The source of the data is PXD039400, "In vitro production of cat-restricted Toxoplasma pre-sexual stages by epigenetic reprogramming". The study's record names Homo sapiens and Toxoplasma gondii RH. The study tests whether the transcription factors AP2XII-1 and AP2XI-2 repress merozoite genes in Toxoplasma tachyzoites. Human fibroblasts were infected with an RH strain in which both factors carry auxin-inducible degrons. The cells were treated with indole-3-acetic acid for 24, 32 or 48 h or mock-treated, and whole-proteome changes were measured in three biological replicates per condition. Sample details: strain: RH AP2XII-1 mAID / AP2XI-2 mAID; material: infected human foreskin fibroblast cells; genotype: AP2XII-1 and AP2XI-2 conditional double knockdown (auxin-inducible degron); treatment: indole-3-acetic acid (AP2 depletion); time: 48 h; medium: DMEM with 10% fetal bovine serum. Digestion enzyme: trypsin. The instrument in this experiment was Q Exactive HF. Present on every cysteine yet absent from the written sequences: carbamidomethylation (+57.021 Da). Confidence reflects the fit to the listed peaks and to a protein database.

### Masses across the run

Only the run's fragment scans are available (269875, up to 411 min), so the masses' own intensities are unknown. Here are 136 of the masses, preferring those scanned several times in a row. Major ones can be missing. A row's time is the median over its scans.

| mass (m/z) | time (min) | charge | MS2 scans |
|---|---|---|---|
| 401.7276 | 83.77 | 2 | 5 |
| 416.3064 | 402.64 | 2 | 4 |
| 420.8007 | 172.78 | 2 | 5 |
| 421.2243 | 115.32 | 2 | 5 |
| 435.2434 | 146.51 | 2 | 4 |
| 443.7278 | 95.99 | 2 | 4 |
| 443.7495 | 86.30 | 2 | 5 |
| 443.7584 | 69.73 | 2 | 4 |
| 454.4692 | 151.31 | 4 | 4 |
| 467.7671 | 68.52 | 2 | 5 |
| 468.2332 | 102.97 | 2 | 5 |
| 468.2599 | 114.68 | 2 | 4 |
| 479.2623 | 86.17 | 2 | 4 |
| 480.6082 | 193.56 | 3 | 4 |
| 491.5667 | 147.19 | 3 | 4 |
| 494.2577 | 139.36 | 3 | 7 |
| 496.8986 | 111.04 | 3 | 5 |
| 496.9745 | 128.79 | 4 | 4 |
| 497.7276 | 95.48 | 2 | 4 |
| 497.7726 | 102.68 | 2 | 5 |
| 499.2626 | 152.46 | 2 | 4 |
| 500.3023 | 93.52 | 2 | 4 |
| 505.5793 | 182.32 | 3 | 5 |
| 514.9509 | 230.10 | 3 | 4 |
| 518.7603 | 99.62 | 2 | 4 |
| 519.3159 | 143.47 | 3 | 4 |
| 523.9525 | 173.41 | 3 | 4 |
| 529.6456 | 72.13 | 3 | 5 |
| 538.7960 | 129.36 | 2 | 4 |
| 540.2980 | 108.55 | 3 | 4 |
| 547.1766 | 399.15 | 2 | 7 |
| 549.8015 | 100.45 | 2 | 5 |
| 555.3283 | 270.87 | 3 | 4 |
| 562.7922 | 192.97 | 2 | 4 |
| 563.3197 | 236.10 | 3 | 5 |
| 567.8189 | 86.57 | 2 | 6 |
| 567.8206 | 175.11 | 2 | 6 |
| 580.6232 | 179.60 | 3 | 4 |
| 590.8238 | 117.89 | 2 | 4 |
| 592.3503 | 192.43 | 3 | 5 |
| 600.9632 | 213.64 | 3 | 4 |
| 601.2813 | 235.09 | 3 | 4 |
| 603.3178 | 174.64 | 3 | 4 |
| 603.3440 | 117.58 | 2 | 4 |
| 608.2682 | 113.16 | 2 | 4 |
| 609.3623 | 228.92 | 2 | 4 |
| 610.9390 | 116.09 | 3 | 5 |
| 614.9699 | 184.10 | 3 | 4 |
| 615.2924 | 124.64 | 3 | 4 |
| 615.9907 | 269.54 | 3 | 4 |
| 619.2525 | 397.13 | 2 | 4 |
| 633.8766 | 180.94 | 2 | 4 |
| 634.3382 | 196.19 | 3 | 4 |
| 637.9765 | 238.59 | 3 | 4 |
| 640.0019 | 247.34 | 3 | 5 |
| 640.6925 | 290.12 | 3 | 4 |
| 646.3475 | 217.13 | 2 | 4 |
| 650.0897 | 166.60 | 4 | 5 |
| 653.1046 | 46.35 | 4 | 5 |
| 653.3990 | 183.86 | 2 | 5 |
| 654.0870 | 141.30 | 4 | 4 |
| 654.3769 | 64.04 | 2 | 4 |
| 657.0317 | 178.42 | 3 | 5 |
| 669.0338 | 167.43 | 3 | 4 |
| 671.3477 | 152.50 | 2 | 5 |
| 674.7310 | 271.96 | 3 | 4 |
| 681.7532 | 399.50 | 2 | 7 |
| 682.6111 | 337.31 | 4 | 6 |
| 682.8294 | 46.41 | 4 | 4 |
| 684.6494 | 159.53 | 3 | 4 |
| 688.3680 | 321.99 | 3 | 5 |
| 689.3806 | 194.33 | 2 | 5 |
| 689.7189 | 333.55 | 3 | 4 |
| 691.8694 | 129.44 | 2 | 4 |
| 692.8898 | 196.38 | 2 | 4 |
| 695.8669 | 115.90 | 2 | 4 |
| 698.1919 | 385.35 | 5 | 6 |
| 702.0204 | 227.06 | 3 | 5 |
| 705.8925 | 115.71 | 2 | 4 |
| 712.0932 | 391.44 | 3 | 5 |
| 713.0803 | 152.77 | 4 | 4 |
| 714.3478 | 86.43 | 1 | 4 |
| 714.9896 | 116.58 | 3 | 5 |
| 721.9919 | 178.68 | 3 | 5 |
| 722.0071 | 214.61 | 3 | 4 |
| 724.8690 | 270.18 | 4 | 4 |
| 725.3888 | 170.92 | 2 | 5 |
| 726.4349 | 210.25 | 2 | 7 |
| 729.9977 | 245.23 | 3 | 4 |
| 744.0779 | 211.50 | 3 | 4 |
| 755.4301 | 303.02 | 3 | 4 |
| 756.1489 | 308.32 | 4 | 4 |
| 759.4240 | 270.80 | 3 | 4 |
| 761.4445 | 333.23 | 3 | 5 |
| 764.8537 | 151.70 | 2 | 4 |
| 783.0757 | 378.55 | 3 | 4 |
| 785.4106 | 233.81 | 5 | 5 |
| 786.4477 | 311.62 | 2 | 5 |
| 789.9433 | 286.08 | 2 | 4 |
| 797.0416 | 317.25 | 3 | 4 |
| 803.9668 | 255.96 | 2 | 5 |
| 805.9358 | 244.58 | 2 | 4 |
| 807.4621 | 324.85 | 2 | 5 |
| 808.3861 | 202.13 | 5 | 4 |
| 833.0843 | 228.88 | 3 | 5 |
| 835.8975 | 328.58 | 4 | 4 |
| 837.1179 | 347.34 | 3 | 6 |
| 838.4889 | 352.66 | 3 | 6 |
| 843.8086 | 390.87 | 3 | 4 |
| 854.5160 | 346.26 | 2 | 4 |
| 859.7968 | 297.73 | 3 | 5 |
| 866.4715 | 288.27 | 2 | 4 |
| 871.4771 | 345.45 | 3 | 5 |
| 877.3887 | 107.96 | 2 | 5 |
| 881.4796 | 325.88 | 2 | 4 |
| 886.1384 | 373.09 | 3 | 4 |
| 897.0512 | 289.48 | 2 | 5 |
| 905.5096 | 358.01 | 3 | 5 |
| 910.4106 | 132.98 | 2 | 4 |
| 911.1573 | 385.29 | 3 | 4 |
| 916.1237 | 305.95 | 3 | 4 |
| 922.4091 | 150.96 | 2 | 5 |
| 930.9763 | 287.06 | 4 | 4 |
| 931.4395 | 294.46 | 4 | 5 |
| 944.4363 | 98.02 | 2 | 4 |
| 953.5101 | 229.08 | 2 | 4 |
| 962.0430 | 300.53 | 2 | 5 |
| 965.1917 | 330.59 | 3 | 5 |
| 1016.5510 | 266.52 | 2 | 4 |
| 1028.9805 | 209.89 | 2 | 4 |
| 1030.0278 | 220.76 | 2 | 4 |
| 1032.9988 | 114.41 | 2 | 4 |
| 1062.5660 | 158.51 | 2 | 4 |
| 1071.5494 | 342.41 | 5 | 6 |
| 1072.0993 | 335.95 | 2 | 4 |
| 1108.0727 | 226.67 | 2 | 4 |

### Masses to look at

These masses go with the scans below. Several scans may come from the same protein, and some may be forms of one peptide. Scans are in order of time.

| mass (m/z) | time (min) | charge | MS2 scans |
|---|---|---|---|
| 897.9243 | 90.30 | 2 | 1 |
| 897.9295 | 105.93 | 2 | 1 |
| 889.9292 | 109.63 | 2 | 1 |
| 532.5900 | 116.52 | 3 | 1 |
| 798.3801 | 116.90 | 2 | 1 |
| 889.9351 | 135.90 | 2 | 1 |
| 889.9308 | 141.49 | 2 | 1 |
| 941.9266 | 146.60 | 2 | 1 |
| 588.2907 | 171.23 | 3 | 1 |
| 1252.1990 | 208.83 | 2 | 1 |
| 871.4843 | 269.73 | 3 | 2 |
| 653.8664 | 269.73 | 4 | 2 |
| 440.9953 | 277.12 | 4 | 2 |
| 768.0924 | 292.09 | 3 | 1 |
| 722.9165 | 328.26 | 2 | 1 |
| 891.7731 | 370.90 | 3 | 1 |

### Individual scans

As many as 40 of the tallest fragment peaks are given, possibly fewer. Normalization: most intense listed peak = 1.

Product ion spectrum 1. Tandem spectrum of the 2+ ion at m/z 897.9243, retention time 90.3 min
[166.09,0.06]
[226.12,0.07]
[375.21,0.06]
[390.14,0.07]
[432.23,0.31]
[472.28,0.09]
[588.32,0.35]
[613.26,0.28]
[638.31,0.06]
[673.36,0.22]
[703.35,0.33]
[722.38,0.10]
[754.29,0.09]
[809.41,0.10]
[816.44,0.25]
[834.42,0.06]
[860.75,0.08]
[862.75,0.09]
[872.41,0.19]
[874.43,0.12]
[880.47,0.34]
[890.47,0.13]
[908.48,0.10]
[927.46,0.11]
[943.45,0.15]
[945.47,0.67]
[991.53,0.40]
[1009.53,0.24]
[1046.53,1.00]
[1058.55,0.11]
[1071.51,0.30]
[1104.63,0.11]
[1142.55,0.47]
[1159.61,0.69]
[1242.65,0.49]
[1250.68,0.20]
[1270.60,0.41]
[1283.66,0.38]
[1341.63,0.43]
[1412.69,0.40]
Annotation:
- y3, 375.21
- y4, 432.23
- y6, 588.32
- y7, 703.35
- y8, 816.44
- y9, 945.47
- y10, 1046.53
- y11, 1159.61
- y9-H2O, 927.46
- y12-CH4SO, 1242.65
- M[Oxidation]NQ internal, 390.14
Ranking: {"VM[Oxidation]NQM[Oxidation]LTEIDGVGPMK": "99%"}
Likely co-fragmented peptide: ASPQAAQAQASFWYNR (2+), giving y6 872.41, y7 943.45, y10 1270.60, y11 1341.63

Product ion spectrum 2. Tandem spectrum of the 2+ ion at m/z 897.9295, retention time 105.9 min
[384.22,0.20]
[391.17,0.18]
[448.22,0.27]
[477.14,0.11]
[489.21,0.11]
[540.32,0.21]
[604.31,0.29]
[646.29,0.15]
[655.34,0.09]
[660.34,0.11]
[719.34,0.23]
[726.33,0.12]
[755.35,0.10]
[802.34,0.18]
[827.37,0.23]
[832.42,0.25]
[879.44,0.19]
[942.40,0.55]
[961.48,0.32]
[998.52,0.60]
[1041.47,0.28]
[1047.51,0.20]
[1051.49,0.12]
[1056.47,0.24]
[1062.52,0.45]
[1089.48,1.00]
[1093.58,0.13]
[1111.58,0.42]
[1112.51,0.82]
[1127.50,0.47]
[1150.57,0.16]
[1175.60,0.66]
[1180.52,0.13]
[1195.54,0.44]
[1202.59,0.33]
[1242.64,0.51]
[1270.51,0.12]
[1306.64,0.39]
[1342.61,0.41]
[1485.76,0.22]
Annotation:
- y4, 448.22
- y6, 604.31
- y7, 719.34
- y8, 832.42
- y9, 961.48
- y10, 1062.52
- y11, 1175.60
- y12, 1306.64
- b4, 489.21
- y4-CH4SO, 384.22
- y7-CH4SO, 655.34
- y10-CH4SO, 998.52
- y12-CH4SO, 1242.64
Ranking: {"VM[Oxidation]NQMLTEIDGVGPM[Oxidation]K": "99%"}

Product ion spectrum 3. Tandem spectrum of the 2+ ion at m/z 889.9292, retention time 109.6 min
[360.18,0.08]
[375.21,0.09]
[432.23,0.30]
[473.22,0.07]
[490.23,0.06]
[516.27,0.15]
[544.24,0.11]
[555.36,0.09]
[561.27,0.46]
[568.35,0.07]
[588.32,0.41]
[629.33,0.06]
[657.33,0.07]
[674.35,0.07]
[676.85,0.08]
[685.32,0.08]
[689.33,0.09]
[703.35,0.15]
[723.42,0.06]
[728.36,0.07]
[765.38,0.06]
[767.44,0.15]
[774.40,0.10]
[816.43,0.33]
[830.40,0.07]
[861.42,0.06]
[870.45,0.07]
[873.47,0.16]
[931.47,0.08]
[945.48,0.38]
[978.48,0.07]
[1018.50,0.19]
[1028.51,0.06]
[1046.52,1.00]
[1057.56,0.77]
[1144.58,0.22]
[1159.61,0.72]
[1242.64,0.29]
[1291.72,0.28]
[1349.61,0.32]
Against scan 1, this peptide measures about 15.99 Da lighter. The peaks in common include scan 1's y3, y4, y6, y7, y8, y9, y10 and y11.
Annotation:
- y3, 375.21
- y4, 432.23
- y6, 588.32
- y7, 703.35
- y8, 816.43
- y9, 945.48
- y10, 1046.52
- y11, 1159.61
- b4, 473.22
- y10-H2O, 1028.51
- y12-CH4SO, 1242.64
- QM[Oxidation]LT internal, 490.23
Ranking: {"VMNQM[Oxidation]LTEIDGVGPMK": "95%"}

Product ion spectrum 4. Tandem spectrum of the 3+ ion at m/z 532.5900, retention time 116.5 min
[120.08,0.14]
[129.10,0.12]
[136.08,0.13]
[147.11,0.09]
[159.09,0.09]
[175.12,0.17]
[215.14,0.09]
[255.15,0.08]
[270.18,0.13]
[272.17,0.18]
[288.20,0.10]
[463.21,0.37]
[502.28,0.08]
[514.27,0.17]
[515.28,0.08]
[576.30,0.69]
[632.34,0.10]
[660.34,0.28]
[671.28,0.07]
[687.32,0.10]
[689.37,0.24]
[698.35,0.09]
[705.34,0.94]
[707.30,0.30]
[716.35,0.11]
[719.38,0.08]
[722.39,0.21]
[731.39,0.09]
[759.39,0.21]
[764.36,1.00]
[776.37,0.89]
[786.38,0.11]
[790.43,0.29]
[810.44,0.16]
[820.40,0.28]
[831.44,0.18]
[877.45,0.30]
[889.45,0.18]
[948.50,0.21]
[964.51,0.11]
Annotation:
- y1, 175.12
- y3, 463.21
- y4, 576.30
- y5, 705.34
- y6, 776.37
- b8, 707.30
- y5-H2O, 687.32
- immonium F, 120.08
Ranking: {"TAGFSGADLAELCQR": "90%"}

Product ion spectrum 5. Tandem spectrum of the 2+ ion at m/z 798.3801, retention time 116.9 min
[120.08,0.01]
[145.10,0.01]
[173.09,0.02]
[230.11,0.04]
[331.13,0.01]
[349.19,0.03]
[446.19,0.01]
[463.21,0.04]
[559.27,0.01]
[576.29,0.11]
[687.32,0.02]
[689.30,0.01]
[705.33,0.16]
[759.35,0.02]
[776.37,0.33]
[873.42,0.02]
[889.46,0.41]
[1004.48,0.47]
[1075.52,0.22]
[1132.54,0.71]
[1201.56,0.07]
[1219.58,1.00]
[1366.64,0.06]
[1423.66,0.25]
The same neutral mass as scan 4, at another charge and at about the same time. Shared peaks include that scan's y3, y4, y5 and y6.
Annotation:
- y3, 463.21
- y4, 576.29
- y5, 705.33
- y6, 776.37
- y7, 889.46
- y8, 1004.48
- y9, 1075.52
- y10, 1132.54
- y11, 1219.58
- y12, 1366.64
- y13, 1423.66
- b2, 173.09
- b3, 230.11
- y3-NH3, 446.19
- y4-NH3, 559.27
- y5-H2O, 687.32
- y6-NH3, 759.35
- y11-H2O, 1201.56
- a2, 145.10
- immonium F, 120.08
Ranking: {"TAGFSGADLAELCQR": "99%"}

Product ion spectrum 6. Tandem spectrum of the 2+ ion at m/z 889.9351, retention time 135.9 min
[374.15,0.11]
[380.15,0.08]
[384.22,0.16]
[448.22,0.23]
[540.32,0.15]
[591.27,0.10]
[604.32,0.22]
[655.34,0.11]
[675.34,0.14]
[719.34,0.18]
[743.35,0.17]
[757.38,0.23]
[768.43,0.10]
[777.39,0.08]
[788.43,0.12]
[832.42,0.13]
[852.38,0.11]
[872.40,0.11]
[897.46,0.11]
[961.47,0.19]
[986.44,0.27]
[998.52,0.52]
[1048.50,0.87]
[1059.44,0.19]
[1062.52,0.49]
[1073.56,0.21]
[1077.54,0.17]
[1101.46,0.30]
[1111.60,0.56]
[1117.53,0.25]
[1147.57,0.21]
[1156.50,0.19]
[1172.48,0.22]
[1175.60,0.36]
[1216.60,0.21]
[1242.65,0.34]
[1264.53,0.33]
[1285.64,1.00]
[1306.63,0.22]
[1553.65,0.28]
Compared with scan 2, the neutral mass is about 15.99 Da lighter. Recurring here: scan 2's y4, y6, y7, y8, y9, y10, y11 and y12.
Annotation:
- y4, 448.22
- y6, 604.32
- y7, 719.34
- y8, 832.42
- y9, 961.47
- y10, 1062.52
- y11, 1175.60
- y12, 1306.63
- y4-CH4SO, 384.22
- y6-CH4SO, 540.32
- y7-CH4SO, 655.34
- y8-CH4SO, 768.43
- y10-CH4SO, 998.52
- y11-CH4SO, 1111.60
- y12-CH4SO, 1242.65
- MNQ internal, 374.15
Ranking: {"VMNQMLTEIDGVGPM[Oxidation]K": "90%"}

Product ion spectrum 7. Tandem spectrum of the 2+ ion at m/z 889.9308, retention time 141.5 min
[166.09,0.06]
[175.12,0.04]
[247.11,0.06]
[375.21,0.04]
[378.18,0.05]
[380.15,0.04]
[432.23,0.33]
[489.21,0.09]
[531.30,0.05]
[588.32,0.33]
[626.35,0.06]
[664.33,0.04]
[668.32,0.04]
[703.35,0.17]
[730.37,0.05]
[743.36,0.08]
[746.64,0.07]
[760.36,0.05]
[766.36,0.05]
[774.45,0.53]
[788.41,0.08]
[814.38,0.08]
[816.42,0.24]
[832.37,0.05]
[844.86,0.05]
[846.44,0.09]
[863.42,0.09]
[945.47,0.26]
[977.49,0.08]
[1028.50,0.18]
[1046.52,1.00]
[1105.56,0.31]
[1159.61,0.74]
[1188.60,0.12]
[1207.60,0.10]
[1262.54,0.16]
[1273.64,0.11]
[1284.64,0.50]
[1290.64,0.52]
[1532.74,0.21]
The same precursor as scan 3, but 32 min later. A modification may sit on another residue here, which would move the fragments between the two sites. The peaks in common include that scan's y3, y4, y6, y7, y8, y9, y10 and y11.
Annotation:
- y3, 375.21
- y4, 432.23
- y5, 531.30
- y6, 588.32
- y7, 703.35
- y8, 816.42
- y9, 945.47
- y10, 1046.52
- y11, 1159.61
- y12, 1290.64
- y14, 1532.74
- b2, 247.11
- b4, 489.21
- y10-H2O, 1028.50
- y12-NH3, 1273.64
Ranking: {"VM[Oxidation]NQMLTEIDGVGPMK": "99%"}

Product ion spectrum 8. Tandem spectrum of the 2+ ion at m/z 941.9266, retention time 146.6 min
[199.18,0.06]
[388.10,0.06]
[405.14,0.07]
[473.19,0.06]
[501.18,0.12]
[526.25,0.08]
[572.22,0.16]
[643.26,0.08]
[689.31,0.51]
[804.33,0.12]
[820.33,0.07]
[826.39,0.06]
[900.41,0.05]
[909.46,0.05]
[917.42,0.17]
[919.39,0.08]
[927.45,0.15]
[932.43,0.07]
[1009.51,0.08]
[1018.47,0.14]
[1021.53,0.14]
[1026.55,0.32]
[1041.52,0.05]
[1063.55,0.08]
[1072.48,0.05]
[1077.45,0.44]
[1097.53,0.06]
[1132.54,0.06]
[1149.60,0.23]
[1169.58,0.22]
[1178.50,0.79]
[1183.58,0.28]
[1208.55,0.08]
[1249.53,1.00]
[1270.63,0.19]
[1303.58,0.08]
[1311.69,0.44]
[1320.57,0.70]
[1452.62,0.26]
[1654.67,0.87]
Annotation: none made
Ranking: unassigned
A peptide near this m/z would explain some peaks: IISDMAATCLDYGMYR (2+), giving y4 526.25, y5 689.31, y6 804.33, y7 917.42, y8 1077.45, y9 1178.50, y10 1249.53, y11 1320.57

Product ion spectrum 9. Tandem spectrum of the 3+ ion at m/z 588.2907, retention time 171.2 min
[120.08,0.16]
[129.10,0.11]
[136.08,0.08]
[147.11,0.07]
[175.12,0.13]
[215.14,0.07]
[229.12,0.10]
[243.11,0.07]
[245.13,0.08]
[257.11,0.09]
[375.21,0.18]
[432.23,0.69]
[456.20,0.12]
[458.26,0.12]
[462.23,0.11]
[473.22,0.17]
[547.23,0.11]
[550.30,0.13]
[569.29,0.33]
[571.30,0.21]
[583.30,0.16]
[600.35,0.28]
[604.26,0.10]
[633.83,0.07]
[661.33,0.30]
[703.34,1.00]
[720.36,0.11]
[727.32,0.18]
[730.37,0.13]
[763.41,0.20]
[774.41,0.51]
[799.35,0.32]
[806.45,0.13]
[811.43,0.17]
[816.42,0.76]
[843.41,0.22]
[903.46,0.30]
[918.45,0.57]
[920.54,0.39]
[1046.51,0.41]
Against scan 3, the neutral mass is about 15.99 Da lighter. The peaks in common include scan 3's b4, y3, y4, y7, y8 and y10.
Annotation:
- y1, 147.11
- y3, 375.21
- y4, 432.23
- y7, 703.34
- y8, 816.42
- y10, 1046.51
- b4, 473.22
- b5, 604.26
- y1-H2O, 129.10
Ranking: {"VMNQMLTEIDGVGPMK": "99%"}

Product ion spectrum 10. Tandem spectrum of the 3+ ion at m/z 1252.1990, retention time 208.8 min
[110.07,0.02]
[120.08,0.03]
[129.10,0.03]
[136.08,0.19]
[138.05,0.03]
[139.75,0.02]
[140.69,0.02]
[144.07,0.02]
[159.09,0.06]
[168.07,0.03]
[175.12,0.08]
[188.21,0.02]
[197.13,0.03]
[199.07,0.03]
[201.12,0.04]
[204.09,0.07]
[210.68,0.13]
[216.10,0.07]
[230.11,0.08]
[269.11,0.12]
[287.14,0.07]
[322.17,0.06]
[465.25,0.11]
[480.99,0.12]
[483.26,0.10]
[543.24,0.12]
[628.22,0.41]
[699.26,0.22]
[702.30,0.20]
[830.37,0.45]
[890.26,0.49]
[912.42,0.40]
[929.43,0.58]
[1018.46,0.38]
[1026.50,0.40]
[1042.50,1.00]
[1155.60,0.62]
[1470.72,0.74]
Annotation:
- y2, 269.11
- b2, 216.10
- b3, 287.14
- b8, 702.30
- b9, 830.37
- b10, 929.43
- b11, 1042.50
- b12, 1155.60
- b14, 1470.72
- b2-NH3, 199.07
- b10-NH3, 912.42
- TQ internal, 230.11
- PDDAND internal, 628.22
- immonium Y, 136.08
- immonium W, 159.09
Ranking: {"SQAAGGETQVLIEWPDDANDASGGIAGDDADDDDLYS with an M+1 precursor": "60%", "SQAAGGETQVLIEWPDDAN[Deamidated]DASGGIAGDDADDDDLYS": "30%"}
The 1 Da shift has two readings: isotope or deamidation.

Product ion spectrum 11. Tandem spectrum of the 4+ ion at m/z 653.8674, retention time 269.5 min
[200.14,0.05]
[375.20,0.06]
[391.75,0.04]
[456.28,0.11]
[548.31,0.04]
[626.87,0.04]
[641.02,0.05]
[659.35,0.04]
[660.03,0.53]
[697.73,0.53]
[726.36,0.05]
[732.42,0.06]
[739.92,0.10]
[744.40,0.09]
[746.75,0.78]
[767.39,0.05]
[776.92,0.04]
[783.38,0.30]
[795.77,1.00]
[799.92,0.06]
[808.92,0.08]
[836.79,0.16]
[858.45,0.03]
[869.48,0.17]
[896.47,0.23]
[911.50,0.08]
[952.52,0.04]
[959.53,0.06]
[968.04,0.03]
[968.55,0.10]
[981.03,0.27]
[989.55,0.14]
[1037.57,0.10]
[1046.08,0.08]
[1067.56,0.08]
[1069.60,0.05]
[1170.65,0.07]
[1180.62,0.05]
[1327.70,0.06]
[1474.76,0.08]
Annotation:
- y7^2, 391.75
- y8^2, 456.28
- y11^2, 626.87
- y13^2, 739.92
- y17^3, 641.02
- y18^2, 989.55
- y18^3, 660.03
- y19^2, 1046.08
- y19^3, 697.73
- y20^3, 746.75
- y21^3, 795.77
- b3, 375.20
- y17-NH3^2, 952.52
- y18-NH3^2, 981.03
- y19-NH3^2, 1037.57
- a2, 200.14
Ranking: {"NLFFIGATNRPELLDEALLRPGR": "90%"}
Likely co-fragmented peptide: VIHDNFGIVEGLM[Oxidation]TTVHAITATQK (4+), giving y5 548.31, b6 726.36, y7 732.42, b7 783.38, y8 869.48, b8 896.47, y9 968.55, y10 1069.60, y11 1170.65

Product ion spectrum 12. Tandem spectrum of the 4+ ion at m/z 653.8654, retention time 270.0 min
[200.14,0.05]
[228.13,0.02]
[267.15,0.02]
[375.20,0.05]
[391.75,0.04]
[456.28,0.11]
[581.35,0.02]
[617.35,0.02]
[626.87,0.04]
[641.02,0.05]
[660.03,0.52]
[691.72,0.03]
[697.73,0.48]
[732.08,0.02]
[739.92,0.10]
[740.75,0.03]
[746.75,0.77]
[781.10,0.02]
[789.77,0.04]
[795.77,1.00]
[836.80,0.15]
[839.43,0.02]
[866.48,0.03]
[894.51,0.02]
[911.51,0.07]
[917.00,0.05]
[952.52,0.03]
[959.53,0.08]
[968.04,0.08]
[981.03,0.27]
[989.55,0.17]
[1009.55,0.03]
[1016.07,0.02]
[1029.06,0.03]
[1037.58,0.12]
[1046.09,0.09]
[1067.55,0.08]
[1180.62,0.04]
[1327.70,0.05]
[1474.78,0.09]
Same precursor as scan 11. Shared peaks include scan 11's y13^2, y17^3, y18^2, y18^3, y19^2, y19^3, y20^3 and y21^3.
Annotation:
- y7^2, 391.75
- y8^2, 456.28
- y11^2, 626.87
- y13^2, 739.92
- y16^3, 617.35
- y17^3, 641.02
- y18^2, 989.55
- y18^3, 660.03
- y19^2, 1046.09
- y19^3, 697.73
- y20^3, 746.75
- y21^3, 795.77
- b2, 228.13
- b3, 375.20
- y5-NH3, 581.35
- y8-NH3, 894.51
- y9-NH3, 1009.55
- y15-NH3^2, 866.48
- y16-NH3^2, 917.00
- y17-NH3^2, 952.52
- y18-NH3^2, 981.03
- y19-NH3^2, 1037.58
- a2, 200.14
Ranking: {"NLFFIGATNRPELLDEALLRPGR": "90%"}

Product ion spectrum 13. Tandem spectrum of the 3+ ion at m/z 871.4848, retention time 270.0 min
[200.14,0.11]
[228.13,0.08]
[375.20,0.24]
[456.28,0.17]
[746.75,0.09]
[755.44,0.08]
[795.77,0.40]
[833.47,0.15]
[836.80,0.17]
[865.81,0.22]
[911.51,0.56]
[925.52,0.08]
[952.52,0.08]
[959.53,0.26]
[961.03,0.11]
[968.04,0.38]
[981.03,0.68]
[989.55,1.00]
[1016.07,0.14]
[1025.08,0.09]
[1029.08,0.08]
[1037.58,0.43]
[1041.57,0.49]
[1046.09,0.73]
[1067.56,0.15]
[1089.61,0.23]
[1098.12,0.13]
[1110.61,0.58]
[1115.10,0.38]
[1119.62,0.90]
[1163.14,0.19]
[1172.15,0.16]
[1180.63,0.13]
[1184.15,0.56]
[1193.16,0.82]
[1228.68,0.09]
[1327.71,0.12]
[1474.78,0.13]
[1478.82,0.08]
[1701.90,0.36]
The same neutral mass as scan 12, at another charge and at about the same time. The peaks in common include that scan's b2, b3, y8^2, y18^2, y19^2, y20^3 and y21^3.
Annotation:
- y8^2, 456.28
- y13, 1478.82
- y16^2, 925.52
- y17^2, 961.03
- y18^2, 989.55
- y19^2, 1046.09
- y20^2, 1119.62
- y20^3, 746.75
- y21^2, 1193.16
- y21^3, 795.77
- y22^3, 833.47
- b2, 228.13
- b3, 375.20
- b15, 1701.90
- y17-NH3^2, 952.52
- y18-NH3^2, 981.03
- y19-NH3^2, 1037.58
- y20-H2O^2, 1110.61
- y21-H2O^2, 1184.15
- a2, 200.14
- precursor-NH3^3, 865.81
Ranking: {"NLFFIGATNRPELLDEALLRPGR": "90%"}

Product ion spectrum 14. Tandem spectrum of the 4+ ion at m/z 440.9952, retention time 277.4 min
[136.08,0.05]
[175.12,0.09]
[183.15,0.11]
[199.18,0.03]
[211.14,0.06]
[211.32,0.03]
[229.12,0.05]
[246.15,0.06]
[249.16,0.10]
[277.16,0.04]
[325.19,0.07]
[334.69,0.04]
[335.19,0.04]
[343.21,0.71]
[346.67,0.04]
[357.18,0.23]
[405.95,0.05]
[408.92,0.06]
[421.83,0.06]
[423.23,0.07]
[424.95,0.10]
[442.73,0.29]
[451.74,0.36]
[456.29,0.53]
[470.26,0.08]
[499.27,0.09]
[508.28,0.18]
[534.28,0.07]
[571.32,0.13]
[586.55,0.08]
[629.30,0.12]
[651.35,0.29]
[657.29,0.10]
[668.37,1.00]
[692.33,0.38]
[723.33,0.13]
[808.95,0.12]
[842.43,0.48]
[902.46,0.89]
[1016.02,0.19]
Annotation:
- y1, 175.12
- y2, 246.15
- y3, 343.21
- y4, 456.29
- y6, 692.33
- y6^2, 346.67
- y8, 902.46
- y8^2, 451.74
- y9^2, 508.28
- b2, 229.12
- b3, 357.18
- b4, 470.26
- y8-H2O^2, 442.73
- y9-H2O^2, 499.27
- IP-CO internal, 183.15
- IP internal, 211.14
- IY-CO internal, 249.16
- IY internal, 277.16
- immonium Y, 136.08
Ranking: {"LDQLIYIPLPDLPAR plus an aluminium ion in place of three protons (+23.958 Da), site not determined": "90%"}

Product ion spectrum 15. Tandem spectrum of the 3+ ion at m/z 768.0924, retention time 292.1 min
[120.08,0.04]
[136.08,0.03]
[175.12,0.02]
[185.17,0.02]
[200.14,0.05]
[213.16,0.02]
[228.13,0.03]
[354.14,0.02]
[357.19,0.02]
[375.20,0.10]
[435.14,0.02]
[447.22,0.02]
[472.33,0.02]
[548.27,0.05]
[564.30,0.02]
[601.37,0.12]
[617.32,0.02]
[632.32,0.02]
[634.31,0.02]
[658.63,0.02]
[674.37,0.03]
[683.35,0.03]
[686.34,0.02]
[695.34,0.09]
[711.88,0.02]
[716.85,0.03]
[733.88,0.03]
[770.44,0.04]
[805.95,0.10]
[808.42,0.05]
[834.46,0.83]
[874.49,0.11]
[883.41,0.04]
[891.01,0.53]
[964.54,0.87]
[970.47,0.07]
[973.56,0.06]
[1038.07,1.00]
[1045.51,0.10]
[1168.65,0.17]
Compared with scan 12, this peptide measures about 310.18 Da lighter. Recurring here: scan 12's b2 and b3. Shifted by that mass, divided by the ion's charge: that scan's y18^2 to 834.46 (y15^2 here), y19^2 to 891.01 (y16^2 here).
Annotation:
- y1, 175.12
- y4, 472.33
- y5, 601.37
- y10, 1168.65
- y13^2, 770.44
- y14^2, 805.95
- y15^2, 834.46
- y16^2, 891.01
- y17^2, 964.54
- y18^2, 1038.07
- b2, 228.13
- b3, 375.20
- b3-H2O, 357.19
- b6-H2O, 674.37
- a2, 200.14
- immonium F, 120.08
Ranking: {"NLFFIGATNRPELLDEALLR": "99%"}

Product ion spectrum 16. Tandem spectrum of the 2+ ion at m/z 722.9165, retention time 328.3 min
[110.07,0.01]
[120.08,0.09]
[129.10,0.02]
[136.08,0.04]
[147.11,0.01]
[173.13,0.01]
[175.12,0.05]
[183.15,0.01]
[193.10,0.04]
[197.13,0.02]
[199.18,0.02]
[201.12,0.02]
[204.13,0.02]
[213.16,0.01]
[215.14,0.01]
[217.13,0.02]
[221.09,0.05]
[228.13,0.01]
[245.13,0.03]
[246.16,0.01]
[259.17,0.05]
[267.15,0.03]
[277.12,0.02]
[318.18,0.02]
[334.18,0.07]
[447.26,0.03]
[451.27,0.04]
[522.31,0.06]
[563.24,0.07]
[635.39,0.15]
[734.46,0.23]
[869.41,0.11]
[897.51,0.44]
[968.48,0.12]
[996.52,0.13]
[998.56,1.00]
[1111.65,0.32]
Annotation:
- y1, 175.12
- y3, 451.27
- y4, 522.31
- y5, 635.39
- y6, 734.46
- y7, 897.51
- y8, 998.56
- y9, 1111.65
- b2, 221.09
- b3, 334.18
- b4, 447.26
- a2, 193.10
- LT-H2O internal, 197.13
- VI internal, 213.16
- LT internal, 215.14
- immonium Y, 136.08
Ranking: {"GYLLTYVIAYIR": "99%"}

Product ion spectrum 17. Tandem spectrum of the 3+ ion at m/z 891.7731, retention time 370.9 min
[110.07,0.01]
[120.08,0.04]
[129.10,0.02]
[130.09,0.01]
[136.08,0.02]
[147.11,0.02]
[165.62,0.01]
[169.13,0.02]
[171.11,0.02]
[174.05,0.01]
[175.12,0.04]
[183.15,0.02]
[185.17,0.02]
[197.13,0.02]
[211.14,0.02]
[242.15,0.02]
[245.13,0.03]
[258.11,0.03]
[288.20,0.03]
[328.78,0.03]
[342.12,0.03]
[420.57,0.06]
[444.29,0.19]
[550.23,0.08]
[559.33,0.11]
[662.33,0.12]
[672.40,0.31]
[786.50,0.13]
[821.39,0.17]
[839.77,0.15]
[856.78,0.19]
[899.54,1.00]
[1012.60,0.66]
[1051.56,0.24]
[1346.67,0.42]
Annotation:
- y1, 175.12
- y2, 288.20
- y4, 444.29
- y5, 559.33
- y6, 672.40
- y8, 899.54
- PL-CO internal, 183.15
- PL internal, 211.14
- EQ internal, 258.11
Ranking: {"EEGSEQAPLM[Oxidation]SEDELINIIDGVLR": "90%"}

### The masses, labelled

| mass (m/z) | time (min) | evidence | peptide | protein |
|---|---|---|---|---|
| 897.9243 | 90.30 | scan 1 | VM[Oxidation]NQM[Oxidation]LTEIDGVGPMK | Cell division protein CDC48CY (B9PFU8) |
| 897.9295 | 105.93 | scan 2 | VM[Oxidation]NQMLTEIDGVGPM[Oxidation]K | Cell division protein CDC48CY (B9PFU8) |
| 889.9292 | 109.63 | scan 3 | VMNQM[Oxidation]LTEIDGVGPMK | Cell division protein CDC48CY (B9PFU8) |
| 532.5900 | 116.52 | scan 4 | TAGFSGADLAELCQR | Cell division protein CDC48CY (B9PFU8) |
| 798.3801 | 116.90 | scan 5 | TAGFSGADLAELCQR | Cell division protein CDC48CY (B9PFU8) |
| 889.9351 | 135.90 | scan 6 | VMNQMLTEIDGVGPM[Oxidation]K | Cell division protein CDC48CY (B9PFU8) |
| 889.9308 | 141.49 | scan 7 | VM[Oxidation]NQMLTEIDGVGPMK | Cell division protein CDC48CY (B9PFU8) |
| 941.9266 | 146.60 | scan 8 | no label | - |
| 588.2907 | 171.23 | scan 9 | VMNQMLTEIDGVGPMK | Cell division protein CDC48CY (B9PFU8) |
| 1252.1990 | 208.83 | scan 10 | SQAAGGETQVLIEWPDDANDASGGIAGDDADDDDLYS with an M+1 precursor (uncertain) | Cell division protein CDC48CY (B9PFU8) |
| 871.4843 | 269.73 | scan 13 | NLFFIGATNRPELLDEALLRPGR | Cell division protein CDC48CY (B9PFU8) |
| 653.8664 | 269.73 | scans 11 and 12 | NLFFIGATNRPELLDEALLRPGR | Cell division protein CDC48CY (B9PFU8) |
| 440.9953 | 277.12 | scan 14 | LDQLIYIPLPDLPAR with an aluminium ion in place of three protons (+23.958 Da); the site is not settled | Cell division protein CDC48CY (B9PFU8) |
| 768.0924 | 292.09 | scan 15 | NLFFIGATNRPELLDEALLR | Cell division protein CDC48CY (B9PFU8) |
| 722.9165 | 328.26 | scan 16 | GYLLTYVIAYIR | AGPS |
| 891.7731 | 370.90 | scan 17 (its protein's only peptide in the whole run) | EEGSEQAPLM[Oxidation]SEDELINIIDGVLR | MCFD2 (rests on one peptide) |

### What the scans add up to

- Scans 1, 2, 3, 4, 5, 6, 7, 9, 10, 11, 12, 13, 14 and 15: 6 peptides of Cell division protein CDC48CY (TGVEG_273090, B9PFU8, Toxoplasma gondii). These scans cover residues 606-659, 685-699 and 775-811 of its 811 residues.